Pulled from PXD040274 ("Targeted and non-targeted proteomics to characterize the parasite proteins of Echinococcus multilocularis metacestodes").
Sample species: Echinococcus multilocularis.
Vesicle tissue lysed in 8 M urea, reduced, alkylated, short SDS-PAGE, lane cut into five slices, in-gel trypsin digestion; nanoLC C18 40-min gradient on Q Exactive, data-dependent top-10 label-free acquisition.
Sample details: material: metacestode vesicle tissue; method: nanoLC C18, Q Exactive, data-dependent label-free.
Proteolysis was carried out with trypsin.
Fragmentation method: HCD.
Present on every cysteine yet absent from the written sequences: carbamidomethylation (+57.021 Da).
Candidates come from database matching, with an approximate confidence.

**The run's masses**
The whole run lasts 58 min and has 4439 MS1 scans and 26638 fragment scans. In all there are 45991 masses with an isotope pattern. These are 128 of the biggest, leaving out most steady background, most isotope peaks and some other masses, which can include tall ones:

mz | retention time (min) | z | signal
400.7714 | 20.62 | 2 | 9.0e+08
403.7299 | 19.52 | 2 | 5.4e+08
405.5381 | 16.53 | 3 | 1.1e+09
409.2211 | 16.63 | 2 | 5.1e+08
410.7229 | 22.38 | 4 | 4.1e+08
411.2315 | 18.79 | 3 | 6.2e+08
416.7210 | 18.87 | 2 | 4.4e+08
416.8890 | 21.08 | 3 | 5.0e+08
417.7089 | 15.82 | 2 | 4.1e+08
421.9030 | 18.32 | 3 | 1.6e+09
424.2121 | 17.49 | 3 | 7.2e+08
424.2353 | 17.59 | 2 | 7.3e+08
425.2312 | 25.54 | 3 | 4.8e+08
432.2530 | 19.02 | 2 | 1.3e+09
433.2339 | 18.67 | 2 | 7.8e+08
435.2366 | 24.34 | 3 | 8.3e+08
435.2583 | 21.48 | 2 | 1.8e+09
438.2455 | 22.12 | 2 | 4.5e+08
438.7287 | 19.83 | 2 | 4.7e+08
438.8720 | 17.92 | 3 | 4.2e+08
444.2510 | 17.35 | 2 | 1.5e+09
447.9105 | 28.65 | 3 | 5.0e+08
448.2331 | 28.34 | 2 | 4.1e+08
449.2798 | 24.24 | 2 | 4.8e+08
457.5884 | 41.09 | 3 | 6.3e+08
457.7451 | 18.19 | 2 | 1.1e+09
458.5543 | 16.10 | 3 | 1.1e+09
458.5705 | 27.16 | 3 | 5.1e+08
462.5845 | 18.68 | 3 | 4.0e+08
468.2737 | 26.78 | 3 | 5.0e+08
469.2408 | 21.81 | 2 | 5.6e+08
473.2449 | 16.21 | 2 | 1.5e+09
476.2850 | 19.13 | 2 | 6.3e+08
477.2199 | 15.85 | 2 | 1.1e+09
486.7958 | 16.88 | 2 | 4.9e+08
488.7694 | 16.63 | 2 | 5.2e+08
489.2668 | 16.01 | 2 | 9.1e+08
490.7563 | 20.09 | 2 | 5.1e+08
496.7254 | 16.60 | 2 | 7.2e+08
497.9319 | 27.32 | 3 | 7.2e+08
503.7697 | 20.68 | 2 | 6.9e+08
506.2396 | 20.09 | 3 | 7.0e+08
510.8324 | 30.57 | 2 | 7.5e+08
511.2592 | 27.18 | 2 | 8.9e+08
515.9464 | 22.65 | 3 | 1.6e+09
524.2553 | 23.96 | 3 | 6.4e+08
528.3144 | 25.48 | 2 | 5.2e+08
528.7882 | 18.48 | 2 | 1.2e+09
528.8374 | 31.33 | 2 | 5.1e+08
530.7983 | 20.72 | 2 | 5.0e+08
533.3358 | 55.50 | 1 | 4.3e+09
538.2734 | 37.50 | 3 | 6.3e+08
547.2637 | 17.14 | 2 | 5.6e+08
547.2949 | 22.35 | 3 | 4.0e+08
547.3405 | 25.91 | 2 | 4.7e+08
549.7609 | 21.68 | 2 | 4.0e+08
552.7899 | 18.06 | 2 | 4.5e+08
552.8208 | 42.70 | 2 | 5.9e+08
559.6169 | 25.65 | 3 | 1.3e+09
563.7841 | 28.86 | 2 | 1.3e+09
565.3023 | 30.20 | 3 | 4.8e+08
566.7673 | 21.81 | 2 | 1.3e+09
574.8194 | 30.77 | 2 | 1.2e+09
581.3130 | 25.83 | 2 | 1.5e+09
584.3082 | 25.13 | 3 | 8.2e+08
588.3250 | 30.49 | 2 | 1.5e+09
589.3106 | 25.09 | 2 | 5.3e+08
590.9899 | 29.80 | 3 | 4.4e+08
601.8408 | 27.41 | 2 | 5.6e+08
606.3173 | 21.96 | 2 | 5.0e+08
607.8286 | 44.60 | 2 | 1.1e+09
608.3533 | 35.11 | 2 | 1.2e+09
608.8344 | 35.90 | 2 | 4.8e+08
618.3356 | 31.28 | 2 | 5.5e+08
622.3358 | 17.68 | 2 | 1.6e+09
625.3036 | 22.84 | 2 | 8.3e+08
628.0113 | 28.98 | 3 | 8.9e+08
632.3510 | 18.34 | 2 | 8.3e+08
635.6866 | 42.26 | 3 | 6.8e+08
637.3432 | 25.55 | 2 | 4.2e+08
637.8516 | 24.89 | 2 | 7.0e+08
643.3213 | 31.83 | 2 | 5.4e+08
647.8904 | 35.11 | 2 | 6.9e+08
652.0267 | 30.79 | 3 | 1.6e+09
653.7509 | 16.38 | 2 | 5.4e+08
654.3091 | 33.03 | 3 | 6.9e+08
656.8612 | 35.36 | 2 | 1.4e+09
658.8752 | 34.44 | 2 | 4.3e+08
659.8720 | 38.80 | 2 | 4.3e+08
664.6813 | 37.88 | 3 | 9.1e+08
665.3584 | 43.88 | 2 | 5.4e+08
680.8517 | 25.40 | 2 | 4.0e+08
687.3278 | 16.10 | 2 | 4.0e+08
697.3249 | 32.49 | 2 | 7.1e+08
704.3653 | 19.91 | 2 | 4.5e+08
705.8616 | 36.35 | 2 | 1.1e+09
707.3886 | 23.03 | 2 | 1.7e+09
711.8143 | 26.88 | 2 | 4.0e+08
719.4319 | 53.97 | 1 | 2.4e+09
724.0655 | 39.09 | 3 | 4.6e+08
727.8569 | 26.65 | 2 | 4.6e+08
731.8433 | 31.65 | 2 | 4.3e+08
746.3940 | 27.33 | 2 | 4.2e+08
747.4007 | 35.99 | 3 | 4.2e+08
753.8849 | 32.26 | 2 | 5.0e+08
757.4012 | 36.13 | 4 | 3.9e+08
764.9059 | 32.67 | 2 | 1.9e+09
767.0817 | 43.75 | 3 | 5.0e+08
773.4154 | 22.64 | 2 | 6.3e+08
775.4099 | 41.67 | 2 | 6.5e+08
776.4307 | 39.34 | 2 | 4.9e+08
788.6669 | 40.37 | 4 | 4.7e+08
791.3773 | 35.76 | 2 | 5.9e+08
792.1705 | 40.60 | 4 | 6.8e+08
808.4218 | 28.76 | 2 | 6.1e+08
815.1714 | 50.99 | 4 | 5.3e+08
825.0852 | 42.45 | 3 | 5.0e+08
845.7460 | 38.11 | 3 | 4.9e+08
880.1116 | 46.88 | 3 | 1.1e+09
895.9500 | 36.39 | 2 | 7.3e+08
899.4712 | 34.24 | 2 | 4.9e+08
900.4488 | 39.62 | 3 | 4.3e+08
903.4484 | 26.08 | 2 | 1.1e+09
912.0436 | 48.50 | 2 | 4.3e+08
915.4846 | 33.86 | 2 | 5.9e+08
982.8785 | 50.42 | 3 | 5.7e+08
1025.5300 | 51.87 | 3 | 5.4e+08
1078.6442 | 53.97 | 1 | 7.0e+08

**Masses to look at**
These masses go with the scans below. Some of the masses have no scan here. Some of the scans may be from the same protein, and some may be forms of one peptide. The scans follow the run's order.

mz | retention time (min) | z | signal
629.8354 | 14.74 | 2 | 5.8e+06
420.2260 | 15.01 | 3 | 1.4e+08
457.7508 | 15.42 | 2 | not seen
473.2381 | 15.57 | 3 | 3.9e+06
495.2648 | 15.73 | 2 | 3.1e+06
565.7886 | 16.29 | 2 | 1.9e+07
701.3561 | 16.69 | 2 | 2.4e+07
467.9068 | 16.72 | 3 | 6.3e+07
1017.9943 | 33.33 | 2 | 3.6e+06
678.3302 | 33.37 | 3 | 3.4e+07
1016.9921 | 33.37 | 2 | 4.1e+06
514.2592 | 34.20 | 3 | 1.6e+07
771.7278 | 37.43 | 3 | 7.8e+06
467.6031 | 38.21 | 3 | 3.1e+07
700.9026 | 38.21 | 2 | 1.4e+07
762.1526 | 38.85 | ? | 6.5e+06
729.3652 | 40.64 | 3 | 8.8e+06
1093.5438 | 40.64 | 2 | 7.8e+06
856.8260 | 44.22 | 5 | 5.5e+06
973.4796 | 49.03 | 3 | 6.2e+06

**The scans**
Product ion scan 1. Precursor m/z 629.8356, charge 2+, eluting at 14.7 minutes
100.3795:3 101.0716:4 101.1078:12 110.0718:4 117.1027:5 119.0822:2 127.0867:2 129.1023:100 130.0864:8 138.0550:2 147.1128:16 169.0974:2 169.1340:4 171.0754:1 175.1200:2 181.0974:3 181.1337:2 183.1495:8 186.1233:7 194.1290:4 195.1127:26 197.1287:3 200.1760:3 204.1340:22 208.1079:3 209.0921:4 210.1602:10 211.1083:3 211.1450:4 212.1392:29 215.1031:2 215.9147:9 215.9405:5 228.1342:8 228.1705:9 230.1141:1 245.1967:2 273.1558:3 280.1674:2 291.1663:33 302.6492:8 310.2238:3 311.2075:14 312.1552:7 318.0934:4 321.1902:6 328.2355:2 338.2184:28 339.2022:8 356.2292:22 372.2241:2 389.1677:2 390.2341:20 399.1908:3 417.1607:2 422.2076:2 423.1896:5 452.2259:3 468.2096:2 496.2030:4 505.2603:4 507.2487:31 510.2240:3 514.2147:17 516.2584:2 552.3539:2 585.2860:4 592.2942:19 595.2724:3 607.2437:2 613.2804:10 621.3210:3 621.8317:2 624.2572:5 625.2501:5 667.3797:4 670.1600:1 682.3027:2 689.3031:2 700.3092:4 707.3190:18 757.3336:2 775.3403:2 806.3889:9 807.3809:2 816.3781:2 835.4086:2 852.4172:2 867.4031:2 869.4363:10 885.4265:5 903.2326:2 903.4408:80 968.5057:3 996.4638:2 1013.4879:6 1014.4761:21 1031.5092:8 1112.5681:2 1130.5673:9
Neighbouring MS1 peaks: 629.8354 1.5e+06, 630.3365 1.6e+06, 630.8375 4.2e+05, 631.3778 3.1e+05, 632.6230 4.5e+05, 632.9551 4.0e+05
Hits:
#1 KVQPVDSDVSGK (0.99)
Peaks accounted for: 101.07 -> Q immonium, 101.11 -> a_1, 129.10 -> y_1-H2O, 130.09 -> y_1-NH3, 147.11 -> y_1, 169.13 -> internal PV-CO, 186.12 -> y_2-H2O, 197.13 -> internal PV, 200.18 -> a_2, 204.13 -> y_2, 210.16 -> b_2-H2O, 211.15 -> b_2-NH3, 215.10 -> internal VD, 228.13 -> internal VQ, 228.17 -> b_2, 273.16 -> y_3-H2O, 291.17 -> y_3, 312.16 -> internal PVD, 318.09 -> internal DSD, 328.24 -> a_3, 338.22 -> b_3-H2O, 339.20 -> b_3-NH3, 356.23 -> b_3, 372.22 -> y_4-H2O, 389.17 -> internal SDVS, 390.23 -> y_4, 399.19 -> internal PVDS, 417.16 -> internal VDSD, 452.23 -> y_9++, 505.26 -> y_5, 507.25 -> y_10-H2O++, 514.21 -> internal PVDSD, 516.26 -> y_10++, 552.35 -> b_5, 592.29 -> y_6, 613.28 -> internal PVDSDV, 621.32 -> p-NH3++, 667.38 -> b_6, 689.30 -> y_7-H2O, 707.32 -> y_7, 806.39 -> y_8, 852.42 -> b_8-NH3, 869.44 -> b_8, 885.43 -> y_9-H2O, 903.44 -> y_9, 968.51 -> b_9, 1013.49 -> y_10-H2O, 1014.48 -> y_10-NH3, 1031.51 -> y_10, 1112.57 -> b_11, 1130.57 -> y_11

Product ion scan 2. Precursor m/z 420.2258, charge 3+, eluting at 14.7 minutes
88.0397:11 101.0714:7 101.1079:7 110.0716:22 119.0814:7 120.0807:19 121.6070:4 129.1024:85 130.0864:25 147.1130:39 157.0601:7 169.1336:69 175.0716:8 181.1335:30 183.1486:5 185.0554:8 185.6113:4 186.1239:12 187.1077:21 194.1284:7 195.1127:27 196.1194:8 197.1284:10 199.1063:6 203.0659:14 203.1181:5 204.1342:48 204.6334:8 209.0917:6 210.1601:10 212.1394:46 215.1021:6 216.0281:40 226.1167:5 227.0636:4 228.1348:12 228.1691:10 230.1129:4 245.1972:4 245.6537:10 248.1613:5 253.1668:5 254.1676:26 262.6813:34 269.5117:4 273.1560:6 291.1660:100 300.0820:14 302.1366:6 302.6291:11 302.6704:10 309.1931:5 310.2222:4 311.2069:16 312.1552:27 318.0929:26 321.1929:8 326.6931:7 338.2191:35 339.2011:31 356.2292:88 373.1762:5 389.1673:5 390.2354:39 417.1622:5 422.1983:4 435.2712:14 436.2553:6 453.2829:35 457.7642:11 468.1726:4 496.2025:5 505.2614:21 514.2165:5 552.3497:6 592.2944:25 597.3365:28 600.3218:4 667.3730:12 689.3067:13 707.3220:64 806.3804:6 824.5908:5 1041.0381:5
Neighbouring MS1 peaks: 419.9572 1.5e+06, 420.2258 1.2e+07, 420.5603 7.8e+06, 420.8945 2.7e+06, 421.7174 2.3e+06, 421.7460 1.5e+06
Same neutral mass as scan 1, at another charge and at about the same time. The peaks in common include that scan's y_1, y_2, y_3, y_4, y_5, y_6, y_7 and y_8.
Hits:
#1 KVQPVDSDVSGK (0.99)
Peaks accounted for: 88.04 -> D immonium, 101.07 -> Q immonium, 101.11 -> a_1, 129.10 -> y_1-H2O, 130.09 -> y_1-NH3, 147.11 -> y_1, 169.13 -> internal PV-CO, 175.07 -> internal DS-CO, 185.06 -> internal DS-H2O, 186.12 -> y_2-H2O, 187.11 -> y_2-NH3, 197.13 -> internal PV, 203.07 -> internal DS, 204.13 -> y_2, 210.16 -> b_2-H2O, 215.10 -> internal VD, 226.12 -> internal QP, 228.13 -> internal VQ, 228.17 -> b_2, 273.16 -> y_3-H2O, 291.17 -> y_3, 300.08 -> internal DSD-H2O, 302.14 -> internal VDS, 312.16 -> internal PVD, 318.09 -> internal DSD, 338.22 -> b_3-H2O, 339.20 -> b_3-NH3, 356.23 -> b_3, 389.17 -> internal SDVS, 390.24 -> y_4, 417.16 -> internal VDSD, 435.27 -> b_4-H2O, 436.26 -> b_4-NH3, 453.28 -> b_4, 505.26 -> y_5, 514.22 -> internal PVDSD, 552.35 -> b_5, 592.29 -> y_6, 667.37 -> b_6, 689.31 -> y_7-H2O, 707.32 -> y_7, 806.38 -> y_8

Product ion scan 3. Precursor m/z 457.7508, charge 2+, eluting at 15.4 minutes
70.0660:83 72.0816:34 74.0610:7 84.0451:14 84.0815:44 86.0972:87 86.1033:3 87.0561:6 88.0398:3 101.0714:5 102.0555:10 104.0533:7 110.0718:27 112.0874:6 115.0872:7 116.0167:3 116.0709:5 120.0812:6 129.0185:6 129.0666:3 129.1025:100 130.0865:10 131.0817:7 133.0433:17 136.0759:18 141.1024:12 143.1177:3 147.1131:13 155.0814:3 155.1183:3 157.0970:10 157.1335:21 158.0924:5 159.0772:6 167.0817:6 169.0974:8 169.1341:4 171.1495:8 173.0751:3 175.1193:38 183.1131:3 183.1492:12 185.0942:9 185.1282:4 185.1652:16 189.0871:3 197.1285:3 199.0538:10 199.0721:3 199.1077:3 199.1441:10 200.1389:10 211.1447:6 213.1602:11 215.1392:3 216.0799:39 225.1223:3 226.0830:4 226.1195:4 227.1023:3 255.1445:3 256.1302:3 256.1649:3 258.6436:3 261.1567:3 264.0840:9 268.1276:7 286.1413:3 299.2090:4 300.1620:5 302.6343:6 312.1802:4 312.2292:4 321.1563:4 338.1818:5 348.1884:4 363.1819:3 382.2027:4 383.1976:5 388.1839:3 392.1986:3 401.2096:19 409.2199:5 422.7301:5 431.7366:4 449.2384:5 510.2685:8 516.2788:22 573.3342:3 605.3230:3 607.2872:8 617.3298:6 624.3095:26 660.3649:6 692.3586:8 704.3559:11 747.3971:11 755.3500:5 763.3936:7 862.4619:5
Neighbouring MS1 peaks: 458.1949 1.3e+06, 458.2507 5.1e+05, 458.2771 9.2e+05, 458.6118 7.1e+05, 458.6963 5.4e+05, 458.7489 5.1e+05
Hits:
#1 LPSTPASNK (0.99)
Peaks accounted for: 70.07 -> P immonium, 74.06 -> T immonium, 84.08 -> K-NH3 immonium, 86.10 -> L/I immonium, 87.06 -> N immonium, 129.10 -> y_1-H2O, 130.09 -> y_1-NH3, 147.11 -> y_1, 183.15 -> a_2, 211.14 -> b_2, 256.13 -> internal PAS, 258.64 -> y_5++, 261.16 -> y_2, 268.13 -> internal PST-H2O, 286.14 -> internal PST, 300.16 -> y_6-H2O++, 348.19 -> y_3, 401.21 -> y_8++, 449.24 -> p-NH3++, 516.28 -> y_5, 617.33 -> y_6, 704.36 -> y_7

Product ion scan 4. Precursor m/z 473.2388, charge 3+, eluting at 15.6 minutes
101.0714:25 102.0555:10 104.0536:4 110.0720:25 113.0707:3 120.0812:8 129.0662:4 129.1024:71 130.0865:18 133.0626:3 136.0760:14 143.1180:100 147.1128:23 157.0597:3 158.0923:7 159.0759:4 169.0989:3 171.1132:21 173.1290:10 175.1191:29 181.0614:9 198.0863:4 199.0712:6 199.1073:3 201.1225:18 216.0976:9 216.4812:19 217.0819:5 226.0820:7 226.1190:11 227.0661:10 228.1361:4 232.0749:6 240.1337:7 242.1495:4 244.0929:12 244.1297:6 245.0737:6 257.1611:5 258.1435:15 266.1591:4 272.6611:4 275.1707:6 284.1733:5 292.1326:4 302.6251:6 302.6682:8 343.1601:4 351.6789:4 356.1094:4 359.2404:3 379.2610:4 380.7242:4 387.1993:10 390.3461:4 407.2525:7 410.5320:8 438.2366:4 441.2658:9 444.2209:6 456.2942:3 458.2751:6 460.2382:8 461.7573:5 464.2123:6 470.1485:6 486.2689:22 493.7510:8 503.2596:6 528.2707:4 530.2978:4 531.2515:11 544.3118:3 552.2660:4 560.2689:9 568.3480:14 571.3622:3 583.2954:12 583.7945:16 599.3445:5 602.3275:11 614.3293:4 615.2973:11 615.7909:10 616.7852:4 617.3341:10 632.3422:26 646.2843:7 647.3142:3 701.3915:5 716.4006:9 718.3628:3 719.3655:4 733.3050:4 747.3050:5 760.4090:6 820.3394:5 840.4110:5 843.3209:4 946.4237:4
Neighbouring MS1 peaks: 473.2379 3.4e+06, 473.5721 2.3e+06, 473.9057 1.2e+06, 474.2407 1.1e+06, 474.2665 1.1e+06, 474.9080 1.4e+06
Hits:
#1 AVQDEDKPM(ox)IQK (0.99)
Peaks accounted for: 101.07 -> Q immonium, 102.06 -> E immonium, 104.05 -> M immonium, 129.10 -> y_1-H2O, 130.09 -> y_1-NH3, 143.12 -> a_2, 147.11 -> y_1, 171.11 -> b_2, 257.16 -> y_2-H2O, 258.14 -> y_2-NH3, 275.17 -> y_2, 343.16 -> internal VQD, 380.72 -> y_6++, 438.24 -> y_7++, 493.75 -> y_8-H2O++, 528.27 -> y_9-CH4SO++, 560.27 -> y_9++, 568.35 -> y_5-CH4SO, 615.30 -> y_10-H2O++, 615.79 -> y_10-NH3++, 632.34 -> y_5

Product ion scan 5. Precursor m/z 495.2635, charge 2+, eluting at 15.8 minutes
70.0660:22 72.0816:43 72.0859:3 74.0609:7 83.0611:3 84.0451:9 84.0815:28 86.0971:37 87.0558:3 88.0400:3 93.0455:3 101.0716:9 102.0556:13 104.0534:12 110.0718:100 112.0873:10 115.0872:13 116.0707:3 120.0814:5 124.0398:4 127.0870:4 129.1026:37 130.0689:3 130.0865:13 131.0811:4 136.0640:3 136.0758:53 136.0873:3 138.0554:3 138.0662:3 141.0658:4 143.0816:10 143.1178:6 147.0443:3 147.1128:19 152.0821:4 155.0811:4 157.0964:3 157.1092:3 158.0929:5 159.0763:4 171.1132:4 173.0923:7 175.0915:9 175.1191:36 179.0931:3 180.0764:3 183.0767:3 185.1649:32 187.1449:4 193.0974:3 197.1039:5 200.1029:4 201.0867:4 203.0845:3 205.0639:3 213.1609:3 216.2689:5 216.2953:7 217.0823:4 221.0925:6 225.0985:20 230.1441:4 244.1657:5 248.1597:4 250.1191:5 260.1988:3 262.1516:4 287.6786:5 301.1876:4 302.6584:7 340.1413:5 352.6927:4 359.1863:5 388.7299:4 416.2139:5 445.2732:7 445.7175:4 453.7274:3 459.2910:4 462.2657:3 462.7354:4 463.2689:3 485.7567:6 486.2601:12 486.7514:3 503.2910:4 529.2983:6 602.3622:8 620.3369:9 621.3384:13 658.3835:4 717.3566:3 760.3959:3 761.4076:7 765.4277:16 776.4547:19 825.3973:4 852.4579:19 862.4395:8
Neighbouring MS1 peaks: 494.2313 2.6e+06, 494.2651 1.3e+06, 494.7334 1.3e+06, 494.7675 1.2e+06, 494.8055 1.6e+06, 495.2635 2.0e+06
Hits:
#1 HSYVTAGVR (0.99)
Peaks accounted for: 72.08 -> V immonium, 74.06 -> T immonium, 110.07 -> H immonium, 112.09 -> R-NH3 immonium, 136.08 -> Y immonium, 157.11 -> y_1-H2O, 158.09 -> y_1-NH3, 175.12 -> y_1, 197.10 -> a_2, 225.10 -> b_2, 486.26 -> p-H2O++, 486.75 -> p-NH3++, 503.29 -> y_5, 602.36 -> y_6, 765.43 -> y_7, 852.46 -> y_8

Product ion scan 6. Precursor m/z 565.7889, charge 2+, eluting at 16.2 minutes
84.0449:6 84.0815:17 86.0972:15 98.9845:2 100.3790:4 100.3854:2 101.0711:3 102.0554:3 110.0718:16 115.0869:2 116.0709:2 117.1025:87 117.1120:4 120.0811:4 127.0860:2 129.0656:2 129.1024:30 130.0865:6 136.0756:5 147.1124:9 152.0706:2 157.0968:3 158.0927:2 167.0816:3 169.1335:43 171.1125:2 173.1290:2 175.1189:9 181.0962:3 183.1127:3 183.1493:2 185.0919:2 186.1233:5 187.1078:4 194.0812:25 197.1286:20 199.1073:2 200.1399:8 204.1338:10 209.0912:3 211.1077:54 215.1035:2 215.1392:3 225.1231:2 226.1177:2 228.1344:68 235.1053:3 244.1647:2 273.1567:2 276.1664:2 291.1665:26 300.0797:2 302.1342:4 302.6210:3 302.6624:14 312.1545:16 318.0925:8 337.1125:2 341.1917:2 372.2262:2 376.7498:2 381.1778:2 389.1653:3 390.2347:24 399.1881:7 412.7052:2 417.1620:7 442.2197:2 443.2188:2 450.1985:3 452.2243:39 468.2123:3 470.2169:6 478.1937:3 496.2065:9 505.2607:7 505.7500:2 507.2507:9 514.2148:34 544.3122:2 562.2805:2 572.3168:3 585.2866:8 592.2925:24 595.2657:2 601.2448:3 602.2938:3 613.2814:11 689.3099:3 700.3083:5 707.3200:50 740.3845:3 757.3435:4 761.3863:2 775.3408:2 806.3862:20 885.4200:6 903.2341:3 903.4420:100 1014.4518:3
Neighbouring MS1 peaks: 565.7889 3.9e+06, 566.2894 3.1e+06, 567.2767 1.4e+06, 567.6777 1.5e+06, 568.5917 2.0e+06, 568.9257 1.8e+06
Compared with scan 2, this peptide measures about 128.09 Da lighter. Shared peaks include that scan's y_1, y_2, y_3, y_4, y_5, y_6, y_7 and y_8. Moved by the same mass: that scan's b_3 to 228.13 (b_2 here).
Hits:
#1 VQPVDSDVSGK (0.99)
Peaks accounted for: 84.04 -> Q-NH3 immonium, 84.08 -> K-NH3 immonium, 101.07 -> Q immonium, 129.10 -> y_1-H2O, 130.09 -> y_1-NH3, 147.11 -> y_1, 169.13 -> internal PV-CO, 186.12 -> y_2-H2O, 187.11 -> y_2-NH3, 197.13 -> internal PV, 200.14 -> a_2, 204.13 -> y_2, 211.11 -> b_2-NH3, 215.10 -> internal VD, 226.12 -> internal QP, 228.13 -> b_2, 273.16 -> y_3-H2O, 291.17 -> y_3, 300.08 -> internal DSD-H2O, 302.13 -> internal VDS, 312.15 -> internal PVD, 318.09 -> internal DSD, 372.23 -> y_4-H2O, 389.17 -> internal SDVS, 390.23 -> y_4, 399.19 -> internal PVDS, 417.16 -> internal VDSD, 443.22 -> y_9-H2O++, 452.22 -> y_9++, 505.26 -> y_5, 507.25 -> y_10-H2O++, 514.21 -> internal PVDSD, 592.29 -> y_6, 613.28 -> internal PVDSDV, 689.31 -> y_7-H2O, 707.32 -> y_7, 806.39 -> y_8, 903.44 -> y_9

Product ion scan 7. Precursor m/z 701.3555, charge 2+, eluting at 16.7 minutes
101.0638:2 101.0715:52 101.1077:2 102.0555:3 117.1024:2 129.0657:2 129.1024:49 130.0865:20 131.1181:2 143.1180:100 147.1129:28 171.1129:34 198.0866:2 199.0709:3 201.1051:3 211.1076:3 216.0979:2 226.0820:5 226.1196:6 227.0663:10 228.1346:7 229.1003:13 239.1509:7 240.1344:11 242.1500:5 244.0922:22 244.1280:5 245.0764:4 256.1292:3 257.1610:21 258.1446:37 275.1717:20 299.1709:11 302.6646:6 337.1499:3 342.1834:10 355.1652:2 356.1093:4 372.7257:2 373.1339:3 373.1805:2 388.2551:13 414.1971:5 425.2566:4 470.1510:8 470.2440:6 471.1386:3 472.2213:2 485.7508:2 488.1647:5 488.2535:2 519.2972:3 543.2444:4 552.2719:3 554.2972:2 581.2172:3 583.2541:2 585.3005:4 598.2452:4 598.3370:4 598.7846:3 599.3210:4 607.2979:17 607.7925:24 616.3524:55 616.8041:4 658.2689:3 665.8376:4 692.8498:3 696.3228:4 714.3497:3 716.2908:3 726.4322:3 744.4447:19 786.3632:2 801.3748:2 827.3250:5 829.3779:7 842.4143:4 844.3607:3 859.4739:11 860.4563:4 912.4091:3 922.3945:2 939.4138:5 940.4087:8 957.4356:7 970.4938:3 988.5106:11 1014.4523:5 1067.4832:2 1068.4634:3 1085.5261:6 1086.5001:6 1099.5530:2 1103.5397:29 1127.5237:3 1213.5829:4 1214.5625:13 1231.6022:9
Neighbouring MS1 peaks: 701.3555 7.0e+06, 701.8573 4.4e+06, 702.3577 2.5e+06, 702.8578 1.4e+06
Against scan 4, this peptide measures about 16.00 Da lighter. Recurring here: scan 4's b_2, y_1 and y_2. Shifted by that mass, divided by the ion's charge: scan 4's y_5 to 616.35, y_6++ to 372.73, y_9++ to 552.27.
Hits:
#1 AVQDEDKPMIQK (0.99)
Peaks accounted for: 101.07 -> Q immonium, 101.11 -> K immonium, 102.06 -> E immonium, 129.10 -> y_1-H2O, 130.09 -> y_1-NH3, 143.12 -> a_2, 147.11 -> y_1, 171.11 -> b_2, 201.11 -> internal PM-CO, 216.10 -> internal QD-CO, 227.07 -> internal DE-H2O, 228.13 -> internal VQ, 229.10 -> internal PM, 242.15 -> internal IQ, 244.09 -> internal QD, 244.13 -> internal DK, 245.08 -> internal DE, 257.16 -> y_2-H2O, 258.14 -> y_2-NH3, 275.17 -> y_2, 299.17 -> b_3, 342.18 -> internal PMI, 372.73 -> y_6++, 373.13 -> internal QDE, 388.26 -> y_3, 414.20 -> b_4, 470.24 -> internal PMIQ, 472.22 -> internal DKPM, 485.75 -> y_8-H2O++, 488.16 -> internal QDED, 519.30 -> y_4, 543.24 -> b_5, 552.27 -> y_9++, 599.32 -> y_5-NH3, 607.30 -> y_10-H2O++, 607.79 -> y_10-NH3++, 616.35 -> y_5, 658.27 -> b_6, 665.84 -> y_11++, 692.85 -> p-NH3++, 744.44 -> y_6, 786.36 -> b_7, 859.47 -> y_7, 970.49 -> y_8-H2O, 988.51 -> y_8, 1014.45 -> b_9, 1085.53 -> y_9-H2O, 1086.50 -> y_9-NH3, 1103.54 -> y_9, 1213.58 -> y_10-H2O, 1214.56 -> y_10-NH3, 1231.60 -> y_10

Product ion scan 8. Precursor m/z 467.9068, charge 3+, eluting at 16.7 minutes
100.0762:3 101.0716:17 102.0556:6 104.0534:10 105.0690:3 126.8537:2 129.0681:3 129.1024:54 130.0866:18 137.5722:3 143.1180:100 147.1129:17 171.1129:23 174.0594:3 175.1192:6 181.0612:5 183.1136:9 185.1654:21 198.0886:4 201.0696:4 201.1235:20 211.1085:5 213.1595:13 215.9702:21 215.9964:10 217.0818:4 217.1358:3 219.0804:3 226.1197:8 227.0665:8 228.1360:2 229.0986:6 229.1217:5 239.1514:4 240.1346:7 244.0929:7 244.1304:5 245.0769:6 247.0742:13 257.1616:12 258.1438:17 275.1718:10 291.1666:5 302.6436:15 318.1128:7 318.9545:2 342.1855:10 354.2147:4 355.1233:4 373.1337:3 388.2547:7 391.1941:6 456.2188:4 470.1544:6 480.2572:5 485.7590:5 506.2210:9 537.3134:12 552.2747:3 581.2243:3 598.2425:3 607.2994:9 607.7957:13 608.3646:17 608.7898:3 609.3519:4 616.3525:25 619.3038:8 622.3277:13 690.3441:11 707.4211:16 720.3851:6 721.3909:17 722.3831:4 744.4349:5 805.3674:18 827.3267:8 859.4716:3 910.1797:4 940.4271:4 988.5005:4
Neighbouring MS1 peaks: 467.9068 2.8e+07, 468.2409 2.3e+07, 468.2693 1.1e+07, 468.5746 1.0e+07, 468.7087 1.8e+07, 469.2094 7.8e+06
Same neutral mass as scan 7, in a different charge state and at about the same time. Shared peaks include scan 7's b_2, y_1, y_2, y_3, y_5, y_7 and y_9++.
Hits:
#1 AVQDEDKPMIQK (0.99)
Peaks accounted for: 101.07 -> Q immonium, 102.06 -> E immonium, 104.05 -> M immonium, 129.10 -> y_1-H2O, 130.09 -> y_1-NH3, 143.12 -> a_2, 147.11 -> y_1, 171.11 -> b_2, 257.16 -> y_2-H2O, 258.14 -> y_2-NH3, 275.17 -> y_2, 342.19 -> internal PMI, 355.12 -> internal QDE-H2O, 373.13 -> internal QDE, 388.25 -> y_3, 485.76 -> y_8-H2O++, 552.27 -> y_9++, 607.30 -> y_10-H2O++, 607.80 -> y_10-NH3++, 616.35 -> y_5, 619.30 -> b_11-H2O++, 859.47 -> y_7

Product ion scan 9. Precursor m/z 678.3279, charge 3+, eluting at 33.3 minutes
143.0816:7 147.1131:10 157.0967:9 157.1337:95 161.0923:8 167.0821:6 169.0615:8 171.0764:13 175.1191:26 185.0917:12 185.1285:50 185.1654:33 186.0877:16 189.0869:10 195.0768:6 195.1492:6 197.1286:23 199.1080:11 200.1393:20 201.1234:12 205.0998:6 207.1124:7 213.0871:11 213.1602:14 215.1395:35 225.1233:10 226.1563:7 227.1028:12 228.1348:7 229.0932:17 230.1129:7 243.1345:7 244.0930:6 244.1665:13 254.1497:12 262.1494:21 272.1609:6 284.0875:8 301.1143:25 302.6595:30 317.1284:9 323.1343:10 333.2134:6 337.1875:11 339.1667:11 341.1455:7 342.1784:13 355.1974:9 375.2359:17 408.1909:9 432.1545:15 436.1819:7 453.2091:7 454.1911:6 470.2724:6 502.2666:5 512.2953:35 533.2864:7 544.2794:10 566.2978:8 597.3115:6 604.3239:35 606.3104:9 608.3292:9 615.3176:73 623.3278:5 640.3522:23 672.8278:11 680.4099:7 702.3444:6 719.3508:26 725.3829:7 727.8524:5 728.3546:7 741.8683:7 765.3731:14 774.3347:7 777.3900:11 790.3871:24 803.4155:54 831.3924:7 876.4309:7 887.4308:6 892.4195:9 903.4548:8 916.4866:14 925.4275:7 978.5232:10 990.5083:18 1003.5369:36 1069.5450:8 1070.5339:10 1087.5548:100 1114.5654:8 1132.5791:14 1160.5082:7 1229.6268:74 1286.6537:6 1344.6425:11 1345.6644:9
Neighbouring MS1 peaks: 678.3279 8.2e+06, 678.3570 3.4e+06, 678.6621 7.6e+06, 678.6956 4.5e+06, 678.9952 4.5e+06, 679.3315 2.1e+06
Hits:
#1 ALSTMGQDPESLYQHLSR (0.99)
Peaks accounted for: 157.13 -> a_2, 161.09 -> internal ST-CO, 171.08 -> internal ST-H2O, 175.12 -> y_1, 185.09 -> internal DP-CO, 185.13 -> b_2, 186.09 -> internal GQ, 189.09 -> internal ST, 199.11 -> internal PE-CO, 201.12 -> internal LS, 213.09 -> internal DP, 227.10 -> internal PE, 244.09 -> internal QD, 244.17 -> a_3, 254.15 -> b_3-H2O, 262.15 -> y_2, 272.16 -> b_3, 301.11 -> internal GQD, 317.13 -> internal MGQ, 341.15 -> internal QDP, 355.20 -> b_4-H2O, 375.24 -> y_3, 432.15 -> internal MGQD, 502.27 -> y_8++, 512.30 -> y_4, 606.31 -> y_10-H2O++, 615.32 -> y_10++, 623.33 -> y_5-NH3, 640.35 -> y_5, 672.83 -> y_11++, 727.85 -> y_12-H2O++, 728.35 -> y_12-NH3++, 765.37 -> y_13++, 803.42 -> y_6, 916.49 -> y_7, 1003.54 -> y_8, 1114.57 -> y_9-H2O, 1132.58 -> y_9, 1229.63 -> y_10, 1344.64 -> y_11

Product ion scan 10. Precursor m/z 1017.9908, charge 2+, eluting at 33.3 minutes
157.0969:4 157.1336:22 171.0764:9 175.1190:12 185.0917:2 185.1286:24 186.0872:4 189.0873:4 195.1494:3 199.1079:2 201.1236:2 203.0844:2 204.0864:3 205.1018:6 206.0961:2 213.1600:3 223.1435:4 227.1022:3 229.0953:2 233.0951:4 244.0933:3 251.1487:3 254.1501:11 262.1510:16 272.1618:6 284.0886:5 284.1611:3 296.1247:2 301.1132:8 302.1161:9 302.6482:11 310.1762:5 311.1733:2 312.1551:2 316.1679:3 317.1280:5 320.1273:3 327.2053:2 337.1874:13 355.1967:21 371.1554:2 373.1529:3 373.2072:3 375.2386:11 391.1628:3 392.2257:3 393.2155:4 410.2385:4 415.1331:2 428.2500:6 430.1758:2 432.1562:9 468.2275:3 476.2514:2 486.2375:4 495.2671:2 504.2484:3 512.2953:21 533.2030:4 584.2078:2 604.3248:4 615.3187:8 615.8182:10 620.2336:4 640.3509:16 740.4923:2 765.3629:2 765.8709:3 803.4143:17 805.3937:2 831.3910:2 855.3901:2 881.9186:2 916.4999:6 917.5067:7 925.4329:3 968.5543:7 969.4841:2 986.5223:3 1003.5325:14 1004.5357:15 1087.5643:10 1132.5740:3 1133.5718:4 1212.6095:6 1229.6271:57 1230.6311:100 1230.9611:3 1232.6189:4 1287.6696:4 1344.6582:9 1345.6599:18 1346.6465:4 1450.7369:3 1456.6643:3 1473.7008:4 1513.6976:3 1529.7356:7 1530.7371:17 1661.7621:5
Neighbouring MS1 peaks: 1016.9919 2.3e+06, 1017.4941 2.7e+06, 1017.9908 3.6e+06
Hits:
#1 ALSTMGQ(deam)DPESLYQHLSR with an M+1 precursor (0.90)
Peaks accounted for: 157.13 -> a_2, 171.08 -> internal ST-H2O, 175.12 -> y_1, 185.13 -> b_2, 189.09 -> internal ST, 199.11 -> internal PE-CO, 201.12 -> internal LS, 205.10 -> internal TM-CO, 227.10 -> internal PE, 233.10 -> internal TM, 251.15 -> internal HL, 254.15 -> b_3-H2O, 262.15 -> y_2, 272.16 -> b_3, 302.12 -> internal STM-H2O, 320.13 -> internal STM, 355.20 -> b_4-H2O, 373.21 -> b_4, 375.24 -> y_3, 476.25 -> a_5, 486.24 -> b_5-H2O, 495.27 -> y_4-NH3, 504.25 -> b_5, 512.30 -> y_4, 615.32 -> y_10++, 615.82 -> y_10++ M+1, 640.35 -> y_5, 765.87 -> y_13++, 803.41 -> y_6, 831.39 -> y_14++, 881.92 -> y_15++, 916.50 -> y_7, 917.51 -> y_7 M+1, 925.43 -> y_16++, 986.52 -> y_8-NH3, 1003.53 -> y_8, 1004.54 -> y_8 M+1, 1132.57 -> y_9, 1133.57 -> y_9 M+1, 1212.61 -> y_10-NH3, 1229.63 -> y_10, 1230.63 -> y_10 M+1, 1344.66 -> y_11, 1345.66 -> y_11 M+1, 1456.66 -> y_12-NH3, 1473.70 -> y_12, 1513.70 -> y_13-NH3, 1530.74 -> y_13, 1661.76 -> y_14

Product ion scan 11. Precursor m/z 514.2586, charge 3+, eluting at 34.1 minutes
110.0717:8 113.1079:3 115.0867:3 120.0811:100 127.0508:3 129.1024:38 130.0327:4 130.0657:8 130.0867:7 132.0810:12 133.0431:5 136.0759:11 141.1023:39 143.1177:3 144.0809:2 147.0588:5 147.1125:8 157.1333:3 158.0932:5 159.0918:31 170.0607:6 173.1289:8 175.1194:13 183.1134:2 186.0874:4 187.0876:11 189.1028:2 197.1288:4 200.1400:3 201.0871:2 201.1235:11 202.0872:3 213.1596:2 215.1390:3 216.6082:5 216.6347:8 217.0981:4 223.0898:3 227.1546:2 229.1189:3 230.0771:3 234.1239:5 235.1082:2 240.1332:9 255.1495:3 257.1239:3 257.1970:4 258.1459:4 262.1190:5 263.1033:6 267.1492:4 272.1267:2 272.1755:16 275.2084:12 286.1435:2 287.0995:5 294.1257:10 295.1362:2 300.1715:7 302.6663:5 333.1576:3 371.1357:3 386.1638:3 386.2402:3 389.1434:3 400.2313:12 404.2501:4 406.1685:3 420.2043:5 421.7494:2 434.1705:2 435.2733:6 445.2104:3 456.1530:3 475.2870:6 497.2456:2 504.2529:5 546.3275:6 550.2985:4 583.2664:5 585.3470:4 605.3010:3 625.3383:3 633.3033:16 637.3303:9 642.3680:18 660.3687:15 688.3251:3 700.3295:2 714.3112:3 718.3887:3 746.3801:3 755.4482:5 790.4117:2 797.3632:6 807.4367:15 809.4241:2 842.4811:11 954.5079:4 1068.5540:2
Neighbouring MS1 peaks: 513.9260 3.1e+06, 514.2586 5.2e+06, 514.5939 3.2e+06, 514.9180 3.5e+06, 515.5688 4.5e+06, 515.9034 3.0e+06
Hits:
#1 LWGDNFFNAAEKK with an M+1 precursor (0.99)
Peaks accounted for: 120.08 -> F immonium, 129.10 -> y_1-H2O, 130.09 -> y_1-NH3, 147.11 -> y_1, 159.09 -> W immonium, 257.12 -> internal NAA, 257.20 -> y_2-H2O, 272.13 -> internal AAE, 272.18 -> a_2, 275.21 -> y_2, 287.10 -> internal GDN, 300.17 -> b_2, 333.16 -> internal FNA, 386.24 -> y_3-H2O, 404.25 -> y_3, 434.17 -> internal GDNF, 475.29 -> y_4, 546.33 -> y_5, 642.37 -> y_6-H2O, 660.37 -> y_6, 688.33 -> b_12-H2O++, 790.41 -> y_7-NH3, 807.44 -> y_7, 954.51 -> y_8, 1068.55 -> y_9

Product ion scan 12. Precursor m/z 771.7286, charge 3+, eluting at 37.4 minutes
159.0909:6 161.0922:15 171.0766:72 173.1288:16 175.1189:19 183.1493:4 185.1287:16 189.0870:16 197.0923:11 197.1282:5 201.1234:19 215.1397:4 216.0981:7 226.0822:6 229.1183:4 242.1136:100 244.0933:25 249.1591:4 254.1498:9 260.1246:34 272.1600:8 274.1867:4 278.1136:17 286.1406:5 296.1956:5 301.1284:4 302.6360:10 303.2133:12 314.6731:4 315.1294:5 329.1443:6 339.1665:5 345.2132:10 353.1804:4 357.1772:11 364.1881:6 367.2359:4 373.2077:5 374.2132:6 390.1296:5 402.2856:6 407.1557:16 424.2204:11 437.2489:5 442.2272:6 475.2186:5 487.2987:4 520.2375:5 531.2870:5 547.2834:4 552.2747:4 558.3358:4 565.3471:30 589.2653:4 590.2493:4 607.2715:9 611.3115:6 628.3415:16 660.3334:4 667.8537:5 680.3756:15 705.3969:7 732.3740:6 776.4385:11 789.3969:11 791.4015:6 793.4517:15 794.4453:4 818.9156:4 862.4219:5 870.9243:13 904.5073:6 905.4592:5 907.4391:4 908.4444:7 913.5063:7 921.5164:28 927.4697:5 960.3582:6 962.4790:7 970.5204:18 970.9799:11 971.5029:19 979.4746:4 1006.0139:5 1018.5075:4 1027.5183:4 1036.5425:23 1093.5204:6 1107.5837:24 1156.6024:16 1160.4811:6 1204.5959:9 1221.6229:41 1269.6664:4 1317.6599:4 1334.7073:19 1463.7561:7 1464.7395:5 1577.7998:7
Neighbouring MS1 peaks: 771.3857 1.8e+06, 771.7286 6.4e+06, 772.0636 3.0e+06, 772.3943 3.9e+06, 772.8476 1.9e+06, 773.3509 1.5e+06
Hits:
#1 STAISLYNELNADQLDYVRK (0.99)
Peaks accounted for: 161.09 -> a_2, 171.08 -> b_2-H2O, 173.13 -> internal IS-CO, 185.13 -> internal AI, 189.09 -> b_2, 201.12 -> internal IS, 216.10 -> internal NE-CO, 226.08 -> internal NE-H2O, 229.12 -> internal LD, 242.11 -> b_3-H2O, 244.09 -> internal NE, 254.15 -> internal AIS-H2O, 260.12 -> b_3, 272.16 -> internal AIS, 278.11 -> internal YN, 303.21 -> y_2, 315.13 -> internal ADQ, 339.17 -> internal NEL-H2O, 345.21 -> a_4, 357.18 -> internal NEL, 364.19 -> internal SLY, 373.21 -> b_4, 402.29 -> y_3, 407.16 -> internal YNE, 442.23 -> b_5-H2O, 520.24 -> internal LYNE, 565.35 -> y_4, 611.31 -> y_10++, 667.85 -> y_11++, 680.38 -> y_5, 732.37 -> y_12++, 776.44 -> y_6-NH3, 789.40 -> y_13++, 793.45 -> y_6, 862.42 -> y_14-NH3++, 870.92 -> y_14++, 921.52 -> y_7, 927.47 -> y_15++, 962.48 -> y_16-NH3++, 970.98 -> y_16++, 979.47 -> b_9, 1018.51 -> y_17-H2O++, 1027.52 -> y_17++, 1036.54 -> y_8, 1107.58 -> y_9, 1204.60 -> y_10-NH3, 1221.62 -> y_10, 1317.66 -> y_11-NH3, 1334.71 -> y_11, 1463.76 -> y_12, 1577.80 -> y_13

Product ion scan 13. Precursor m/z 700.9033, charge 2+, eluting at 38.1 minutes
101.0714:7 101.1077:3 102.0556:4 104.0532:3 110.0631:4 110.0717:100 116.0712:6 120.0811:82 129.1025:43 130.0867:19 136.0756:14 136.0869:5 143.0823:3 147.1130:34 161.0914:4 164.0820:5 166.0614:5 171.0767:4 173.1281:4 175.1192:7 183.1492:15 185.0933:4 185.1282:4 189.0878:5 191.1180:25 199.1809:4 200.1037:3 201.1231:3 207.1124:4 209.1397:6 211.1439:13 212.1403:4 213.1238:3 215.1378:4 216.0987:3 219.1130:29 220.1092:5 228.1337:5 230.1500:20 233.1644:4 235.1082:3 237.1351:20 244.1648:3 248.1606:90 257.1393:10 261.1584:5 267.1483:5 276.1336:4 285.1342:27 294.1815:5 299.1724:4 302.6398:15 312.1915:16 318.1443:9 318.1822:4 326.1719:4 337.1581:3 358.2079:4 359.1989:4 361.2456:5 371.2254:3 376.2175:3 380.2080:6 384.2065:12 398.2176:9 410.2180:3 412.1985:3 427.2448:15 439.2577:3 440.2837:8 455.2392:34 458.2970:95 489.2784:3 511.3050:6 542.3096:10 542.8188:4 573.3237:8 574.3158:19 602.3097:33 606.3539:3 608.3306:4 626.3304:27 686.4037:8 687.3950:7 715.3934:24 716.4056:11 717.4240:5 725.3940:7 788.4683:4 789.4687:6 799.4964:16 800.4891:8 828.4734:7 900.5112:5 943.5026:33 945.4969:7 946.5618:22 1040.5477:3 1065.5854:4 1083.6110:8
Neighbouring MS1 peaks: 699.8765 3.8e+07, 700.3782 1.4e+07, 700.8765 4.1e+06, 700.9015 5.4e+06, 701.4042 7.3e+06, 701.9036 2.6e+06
Hits:
#1 AFVHFILDPITK (0.99)
Peaks accounted for: 101.11 -> K immonium, 110.07 -> H immonium, 120.08 -> F immonium, 129.10 -> y_1-H2O, 130.09 -> y_1-NH3, 147.11 -> y_1, 183.15 -> internal PI-CO, 191.12 -> a_2, 209.14 -> internal VH-CO, 211.14 -> internal PI, 215.14 -> internal IT, 219.11 -> b_2, 230.15 -> y_2-H2O, 233.16 -> internal FI-CO, 237.14 -> internal VH, 248.16 -> y_2, 257.14 -> internal HF-CO, 261.16 -> internal FI, 285.13 -> internal HF, 294.18 -> internal PIT-H2O, 312.19 -> internal PIT, 318.18 -> b_3, 326.17 -> internal LDP, 361.25 -> y_3, 398.22 -> internal HFI, 427.24 -> a_4, 439.26 -> internal ILDP, 440.28 -> y_4-H2O, 455.24 -> b_4, 458.30 -> y_4, 511.31 -> internal HFIL, 542.31 -> y_9++, 573.32 -> y_5, 574.32 -> a_5, 602.31 -> b_5, 686.40 -> y_6, 687.40 -> a_6, 715.39 -> b_6, 799.50 -> y_7, 828.47 -> b_7, 943.50 -> b_8, 946.56 -> y_8, 1040.55 -> b_9, 1083.61 -> y_9

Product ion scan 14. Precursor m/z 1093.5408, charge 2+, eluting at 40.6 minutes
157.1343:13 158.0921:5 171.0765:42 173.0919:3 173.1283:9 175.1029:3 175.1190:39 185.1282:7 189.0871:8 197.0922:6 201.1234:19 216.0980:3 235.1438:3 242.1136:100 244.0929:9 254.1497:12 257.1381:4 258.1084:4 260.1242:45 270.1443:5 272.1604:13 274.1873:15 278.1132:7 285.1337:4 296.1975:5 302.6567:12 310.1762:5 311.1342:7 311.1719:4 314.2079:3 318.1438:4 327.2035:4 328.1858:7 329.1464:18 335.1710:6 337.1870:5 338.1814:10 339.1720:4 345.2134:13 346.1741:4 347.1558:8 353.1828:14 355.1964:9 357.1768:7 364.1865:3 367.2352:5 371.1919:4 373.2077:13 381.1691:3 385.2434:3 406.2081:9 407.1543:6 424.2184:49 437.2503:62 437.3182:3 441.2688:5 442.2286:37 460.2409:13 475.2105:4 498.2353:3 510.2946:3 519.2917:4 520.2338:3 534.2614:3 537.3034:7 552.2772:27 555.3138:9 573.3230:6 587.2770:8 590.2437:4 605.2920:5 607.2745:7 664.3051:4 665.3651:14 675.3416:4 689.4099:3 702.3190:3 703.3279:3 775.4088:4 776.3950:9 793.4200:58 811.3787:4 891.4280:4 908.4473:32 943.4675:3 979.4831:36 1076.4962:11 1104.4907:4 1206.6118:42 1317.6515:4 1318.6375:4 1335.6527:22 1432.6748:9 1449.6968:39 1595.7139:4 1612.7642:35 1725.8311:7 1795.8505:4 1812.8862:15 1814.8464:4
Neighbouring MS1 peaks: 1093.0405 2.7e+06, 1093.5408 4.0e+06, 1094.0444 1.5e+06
Hits:
#1 STAISLYNELNADQLDYVR with an M+1 precursor (0.99)
Peaks accounted for: 157.13 -> internal AI-CO, 158.09 -> y_1-NH3, 171.08 -> b_2-H2O, 173.09 -> internal TA, 173.13 -> internal IS-CO, 175.12 -> y_1, 185.13 -> internal AI, 189.09 -> b_2, 201.12 -> internal IS, 216.10 -> internal NE-CO, 242.11 -> b_3-H2O, 244.09 -> internal NE, 254.15 -> internal AIS-H2O, 260.12 -> b_3, 272.16 -> internal AIS, 274.19 -> y_2, 278.11 -> internal YN, 296.20 -> internal ISL-H2O, 314.21 -> internal ISL, 345.21 -> a_4, 346.17 -> internal SLY-H2O, 355.20 -> b_4-H2O, 357.18 -> internal NEL, 364.19 -> internal SLY, 373.21 -> b_4, 385.24 -> internal AISL, 407.15 -> internal YNE, 437.25 -> y_3, 442.23 -> b_5-H2O, 460.24 -> b_5, 534.26 -> y_4-H2O, 552.28 -> y_4, 555.31 -> b_6-H2O, 573.32 -> b_6, 665.37 -> y_5, 775.41 -> y_6-H2O, 776.40 -> y_6-NH3, 793.42 -> y_6, 891.43 -> y_7-NH3, 908.45 -> y_7, 1076.50 -> y_9-NH3, 1317.65 -> y_11-H2O, 1318.64 -> y_11-NH3, 1335.65 -> y_11, 1432.67 -> y_12-NH3, 1449.70 -> y_12, 1612.76 -> y_13, 1725.83 -> y_14, 1795.85 -> y_15-NH3, 1812.89 -> y_15

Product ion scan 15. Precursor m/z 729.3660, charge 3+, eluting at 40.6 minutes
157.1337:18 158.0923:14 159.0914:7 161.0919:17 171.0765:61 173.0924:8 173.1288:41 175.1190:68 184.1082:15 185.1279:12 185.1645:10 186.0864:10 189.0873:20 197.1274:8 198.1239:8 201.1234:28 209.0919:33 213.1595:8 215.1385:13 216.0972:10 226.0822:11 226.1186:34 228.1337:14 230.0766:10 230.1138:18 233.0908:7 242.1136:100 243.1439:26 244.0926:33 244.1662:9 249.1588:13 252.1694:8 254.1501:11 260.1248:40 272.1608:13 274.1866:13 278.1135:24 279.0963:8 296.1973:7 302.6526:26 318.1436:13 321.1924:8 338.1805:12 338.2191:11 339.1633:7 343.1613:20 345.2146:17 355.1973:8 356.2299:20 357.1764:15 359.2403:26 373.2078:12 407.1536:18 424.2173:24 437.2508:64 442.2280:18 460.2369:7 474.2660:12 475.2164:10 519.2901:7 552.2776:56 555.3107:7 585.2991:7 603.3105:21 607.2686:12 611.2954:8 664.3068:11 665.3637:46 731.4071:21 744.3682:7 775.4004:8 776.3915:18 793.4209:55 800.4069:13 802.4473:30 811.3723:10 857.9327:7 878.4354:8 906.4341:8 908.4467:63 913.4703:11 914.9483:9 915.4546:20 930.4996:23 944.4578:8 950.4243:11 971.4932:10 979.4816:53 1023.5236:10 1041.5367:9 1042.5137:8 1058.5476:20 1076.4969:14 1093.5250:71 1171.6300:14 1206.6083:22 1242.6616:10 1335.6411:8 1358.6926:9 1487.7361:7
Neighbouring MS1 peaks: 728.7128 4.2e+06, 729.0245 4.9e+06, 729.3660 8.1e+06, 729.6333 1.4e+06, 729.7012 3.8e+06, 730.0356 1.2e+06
Hits:
#1 STAISLYNELNADQLDYVR with an M+1 precursor (0.99)
Peaks accounted for: 157.13 -> internal AI-CO, 158.09 -> y_1-NH3, 161.09 -> a_2, 171.08 -> b_2-H2O, 173.09 -> internal TA, 173.13 -> internal IS-CO, 175.12 -> y_1, 185.13 -> internal AI, 186.09 -> internal NA, 189.09 -> b_2, 201.12 -> internal IS, 216.10 -> internal NE-CO, 226.08 -> internal NE-H2O, 228.13 -> internal LN, 242.11 -> b_3-H2O, 244.09 -> internal NE, 254.15 -> internal AIS-H2O, 260.12 -> b_3, 272.16 -> internal AIS, 274.19 -> y_2, 278.11 -> internal YN, 279.10 -> internal DY, 345.21 -> a_4, 355.20 -> b_4-H2O, 357.18 -> internal NEL, 373.21 -> b_4, 407.15 -> internal YNE, 437.25 -> y_3, 442.23 -> b_5-H2O, 460.24 -> b_5, 552.28 -> y_4, 555.31 -> b_6-H2O, 665.36 -> y_5, 775.40 -> y_6-H2O, 776.39 -> y_6-NH3, 793.42 -> y_6, 908.45 -> y_7, 979.48 -> b_9, 1076.50 -> y_9-NH3, 1093.53 -> y_9, 1206.61 -> b_11, 1335.64 -> y_11

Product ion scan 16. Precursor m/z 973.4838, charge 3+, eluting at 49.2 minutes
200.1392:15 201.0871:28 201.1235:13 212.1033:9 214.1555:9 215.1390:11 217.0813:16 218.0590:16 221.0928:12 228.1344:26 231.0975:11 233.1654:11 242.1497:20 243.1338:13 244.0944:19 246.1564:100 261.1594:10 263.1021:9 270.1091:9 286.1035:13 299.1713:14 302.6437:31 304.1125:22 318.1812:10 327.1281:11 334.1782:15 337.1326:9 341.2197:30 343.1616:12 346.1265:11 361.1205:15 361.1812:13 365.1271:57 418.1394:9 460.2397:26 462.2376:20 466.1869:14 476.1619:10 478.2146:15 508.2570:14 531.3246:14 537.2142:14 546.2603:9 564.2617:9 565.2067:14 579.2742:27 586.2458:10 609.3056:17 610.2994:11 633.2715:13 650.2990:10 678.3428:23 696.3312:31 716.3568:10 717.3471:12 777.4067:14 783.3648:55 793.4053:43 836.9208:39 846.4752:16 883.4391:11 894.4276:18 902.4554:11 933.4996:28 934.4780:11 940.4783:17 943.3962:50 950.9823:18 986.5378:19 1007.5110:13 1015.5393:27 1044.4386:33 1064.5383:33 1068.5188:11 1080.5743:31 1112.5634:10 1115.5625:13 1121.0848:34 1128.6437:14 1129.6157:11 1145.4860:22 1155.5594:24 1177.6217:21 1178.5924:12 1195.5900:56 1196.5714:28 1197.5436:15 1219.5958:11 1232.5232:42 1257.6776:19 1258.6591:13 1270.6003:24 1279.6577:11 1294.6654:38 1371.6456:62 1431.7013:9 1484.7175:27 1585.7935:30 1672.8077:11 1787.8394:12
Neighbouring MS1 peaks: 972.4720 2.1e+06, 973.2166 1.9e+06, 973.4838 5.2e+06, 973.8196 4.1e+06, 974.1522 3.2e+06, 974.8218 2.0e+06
Hits:
#1 AECGFLINLIDSPGHVDFSSEVTAALR (0.99)
Peaks accounted for: 201.09 -> b_2, 286.10 -> internal SSE-H2O, 304.11 -> internal SSE, 318.18 -> internal GFL, 341.22 -> internal LIN, 361.12 -> b_3, 365.13 -> internal CGF, 418.14 -> b_4, 478.21 -> internal CGFL, 531.32 -> y_5, 537.21 -> a_5, 565.21 -> b_5, 716.36 -> y_13++, 793.41 -> y_15++, 836.92 -> y_16++, 846.48 -> y_8, 894.43 -> y_17++, 933.50 -> y_9, 950.98 -> y_18++, 1007.51 -> y_19++, 1064.54 -> y_20++, 1080.57 -> y_10, 1112.56 -> y_21-NH3++, 1121.08 -> y_21++, 1177.62 -> y_22++, 1195.59 -> y_11, 1279.66 -> y_24++, 1294.67 -> y_12, 1431.70 -> y_13, 1585.79 -> y_15, 1672.81 -> y_16, 1787.84 -> y_17
Probable co-eluting peptide: AASESSALKGILEYTEDQVVSTDFLSTTCSSTFDAR [z=4] - 246.16 -> y_2, 361.18 -> y_3, 696.33 -> y_6, 783.36 -> y_7, 902.46 -> b_10, 943.40 -> y_8, 1015.54 -> b_11, 1044.44 -> y_9, 1145.49 -> y_10, 1232.52 -> y_11

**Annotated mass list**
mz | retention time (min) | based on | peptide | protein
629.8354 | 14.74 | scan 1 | KVQPVDSDVSGK | Elongation factor 2 (A0A068Y960)
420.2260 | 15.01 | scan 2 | KVQPVDSDVSGK | Elongation factor 2 (A0A068Y960)
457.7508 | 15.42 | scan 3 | LPSTPASNK | Solute carrier family 25 2 (A0A068XXS9)
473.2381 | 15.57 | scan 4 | AVQDEDKPM(ox)IQK | Elongation factor 2 (A0A068Y960)
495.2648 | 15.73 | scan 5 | HSYVTAGVR | Solute carrier family 25 2 (A0A068XXS9)
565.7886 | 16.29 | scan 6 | VQPVDSDVSGK | Elongation factor 2 (A0A068Y960)
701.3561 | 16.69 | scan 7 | AVQDEDKPMIQK | Elongation factor 2 (A0A068Y960)
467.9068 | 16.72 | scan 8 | AVQDEDKPMIQK | Elongation factor 2 (A0A068Y960)
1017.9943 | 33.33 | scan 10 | ALSTMGQ(deam)DPESLYQHLSR with an M+1 precursor | Elongation factor 2 (A0A068Y960)
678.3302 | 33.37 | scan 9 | ALSTMGQDPESLYQHLSR | Elongation factor 2 (A0A068Y960)
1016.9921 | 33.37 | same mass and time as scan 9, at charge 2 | ALSTMGQDPESLYQHLSR | Elongation factor 2 (A0A068Y960)
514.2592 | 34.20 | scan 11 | LWGDNFFNAAEKK with an M+1 precursor | Elongation factor 2 (A0A068Y960)
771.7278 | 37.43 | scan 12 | STAISLYNELNADQLDYVRK | Elongation factor 2 (A0A068Y960)
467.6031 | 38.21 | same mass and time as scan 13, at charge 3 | AFVHFILDPITK | Elongation factor 2 (A0A068Y960)
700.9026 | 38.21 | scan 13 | AFVHFILDPITK | Elongation factor 2 (A0A068Y960)
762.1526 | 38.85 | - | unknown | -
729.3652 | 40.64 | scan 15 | STAISLYNELNADQLDYVR with an M+1 precursor | Elongation factor 2 (A0A068Y960)
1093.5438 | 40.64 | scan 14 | STAISLYNELNADQLDYVR with an M+1 precursor | Elongation factor 2 (A0A068Y960)
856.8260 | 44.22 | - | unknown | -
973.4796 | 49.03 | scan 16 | AECGFLINLIDSPGHVDFSSEVTAALR | Elongation factor 2 (A0A068Y960)

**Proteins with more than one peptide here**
- Scans 1, 2, 4, 6, 7, 8, 9, 10, 11, 12, 13, 14, 15 and 16: 9 peptides of Elongation factor 2 (EmuJ_000865300, A0A068Y960). These scans cover residues 72-129, 172-189, 255-267, 280-291 and 295-306 of its 850 residues.
- Scans 3 and 5: 2 peptides of Solute carrier family 25 2 (EmuJ_000446900, A0A068XXS9). These scans cover residues 6-14 and 69-77 of its 317 residues.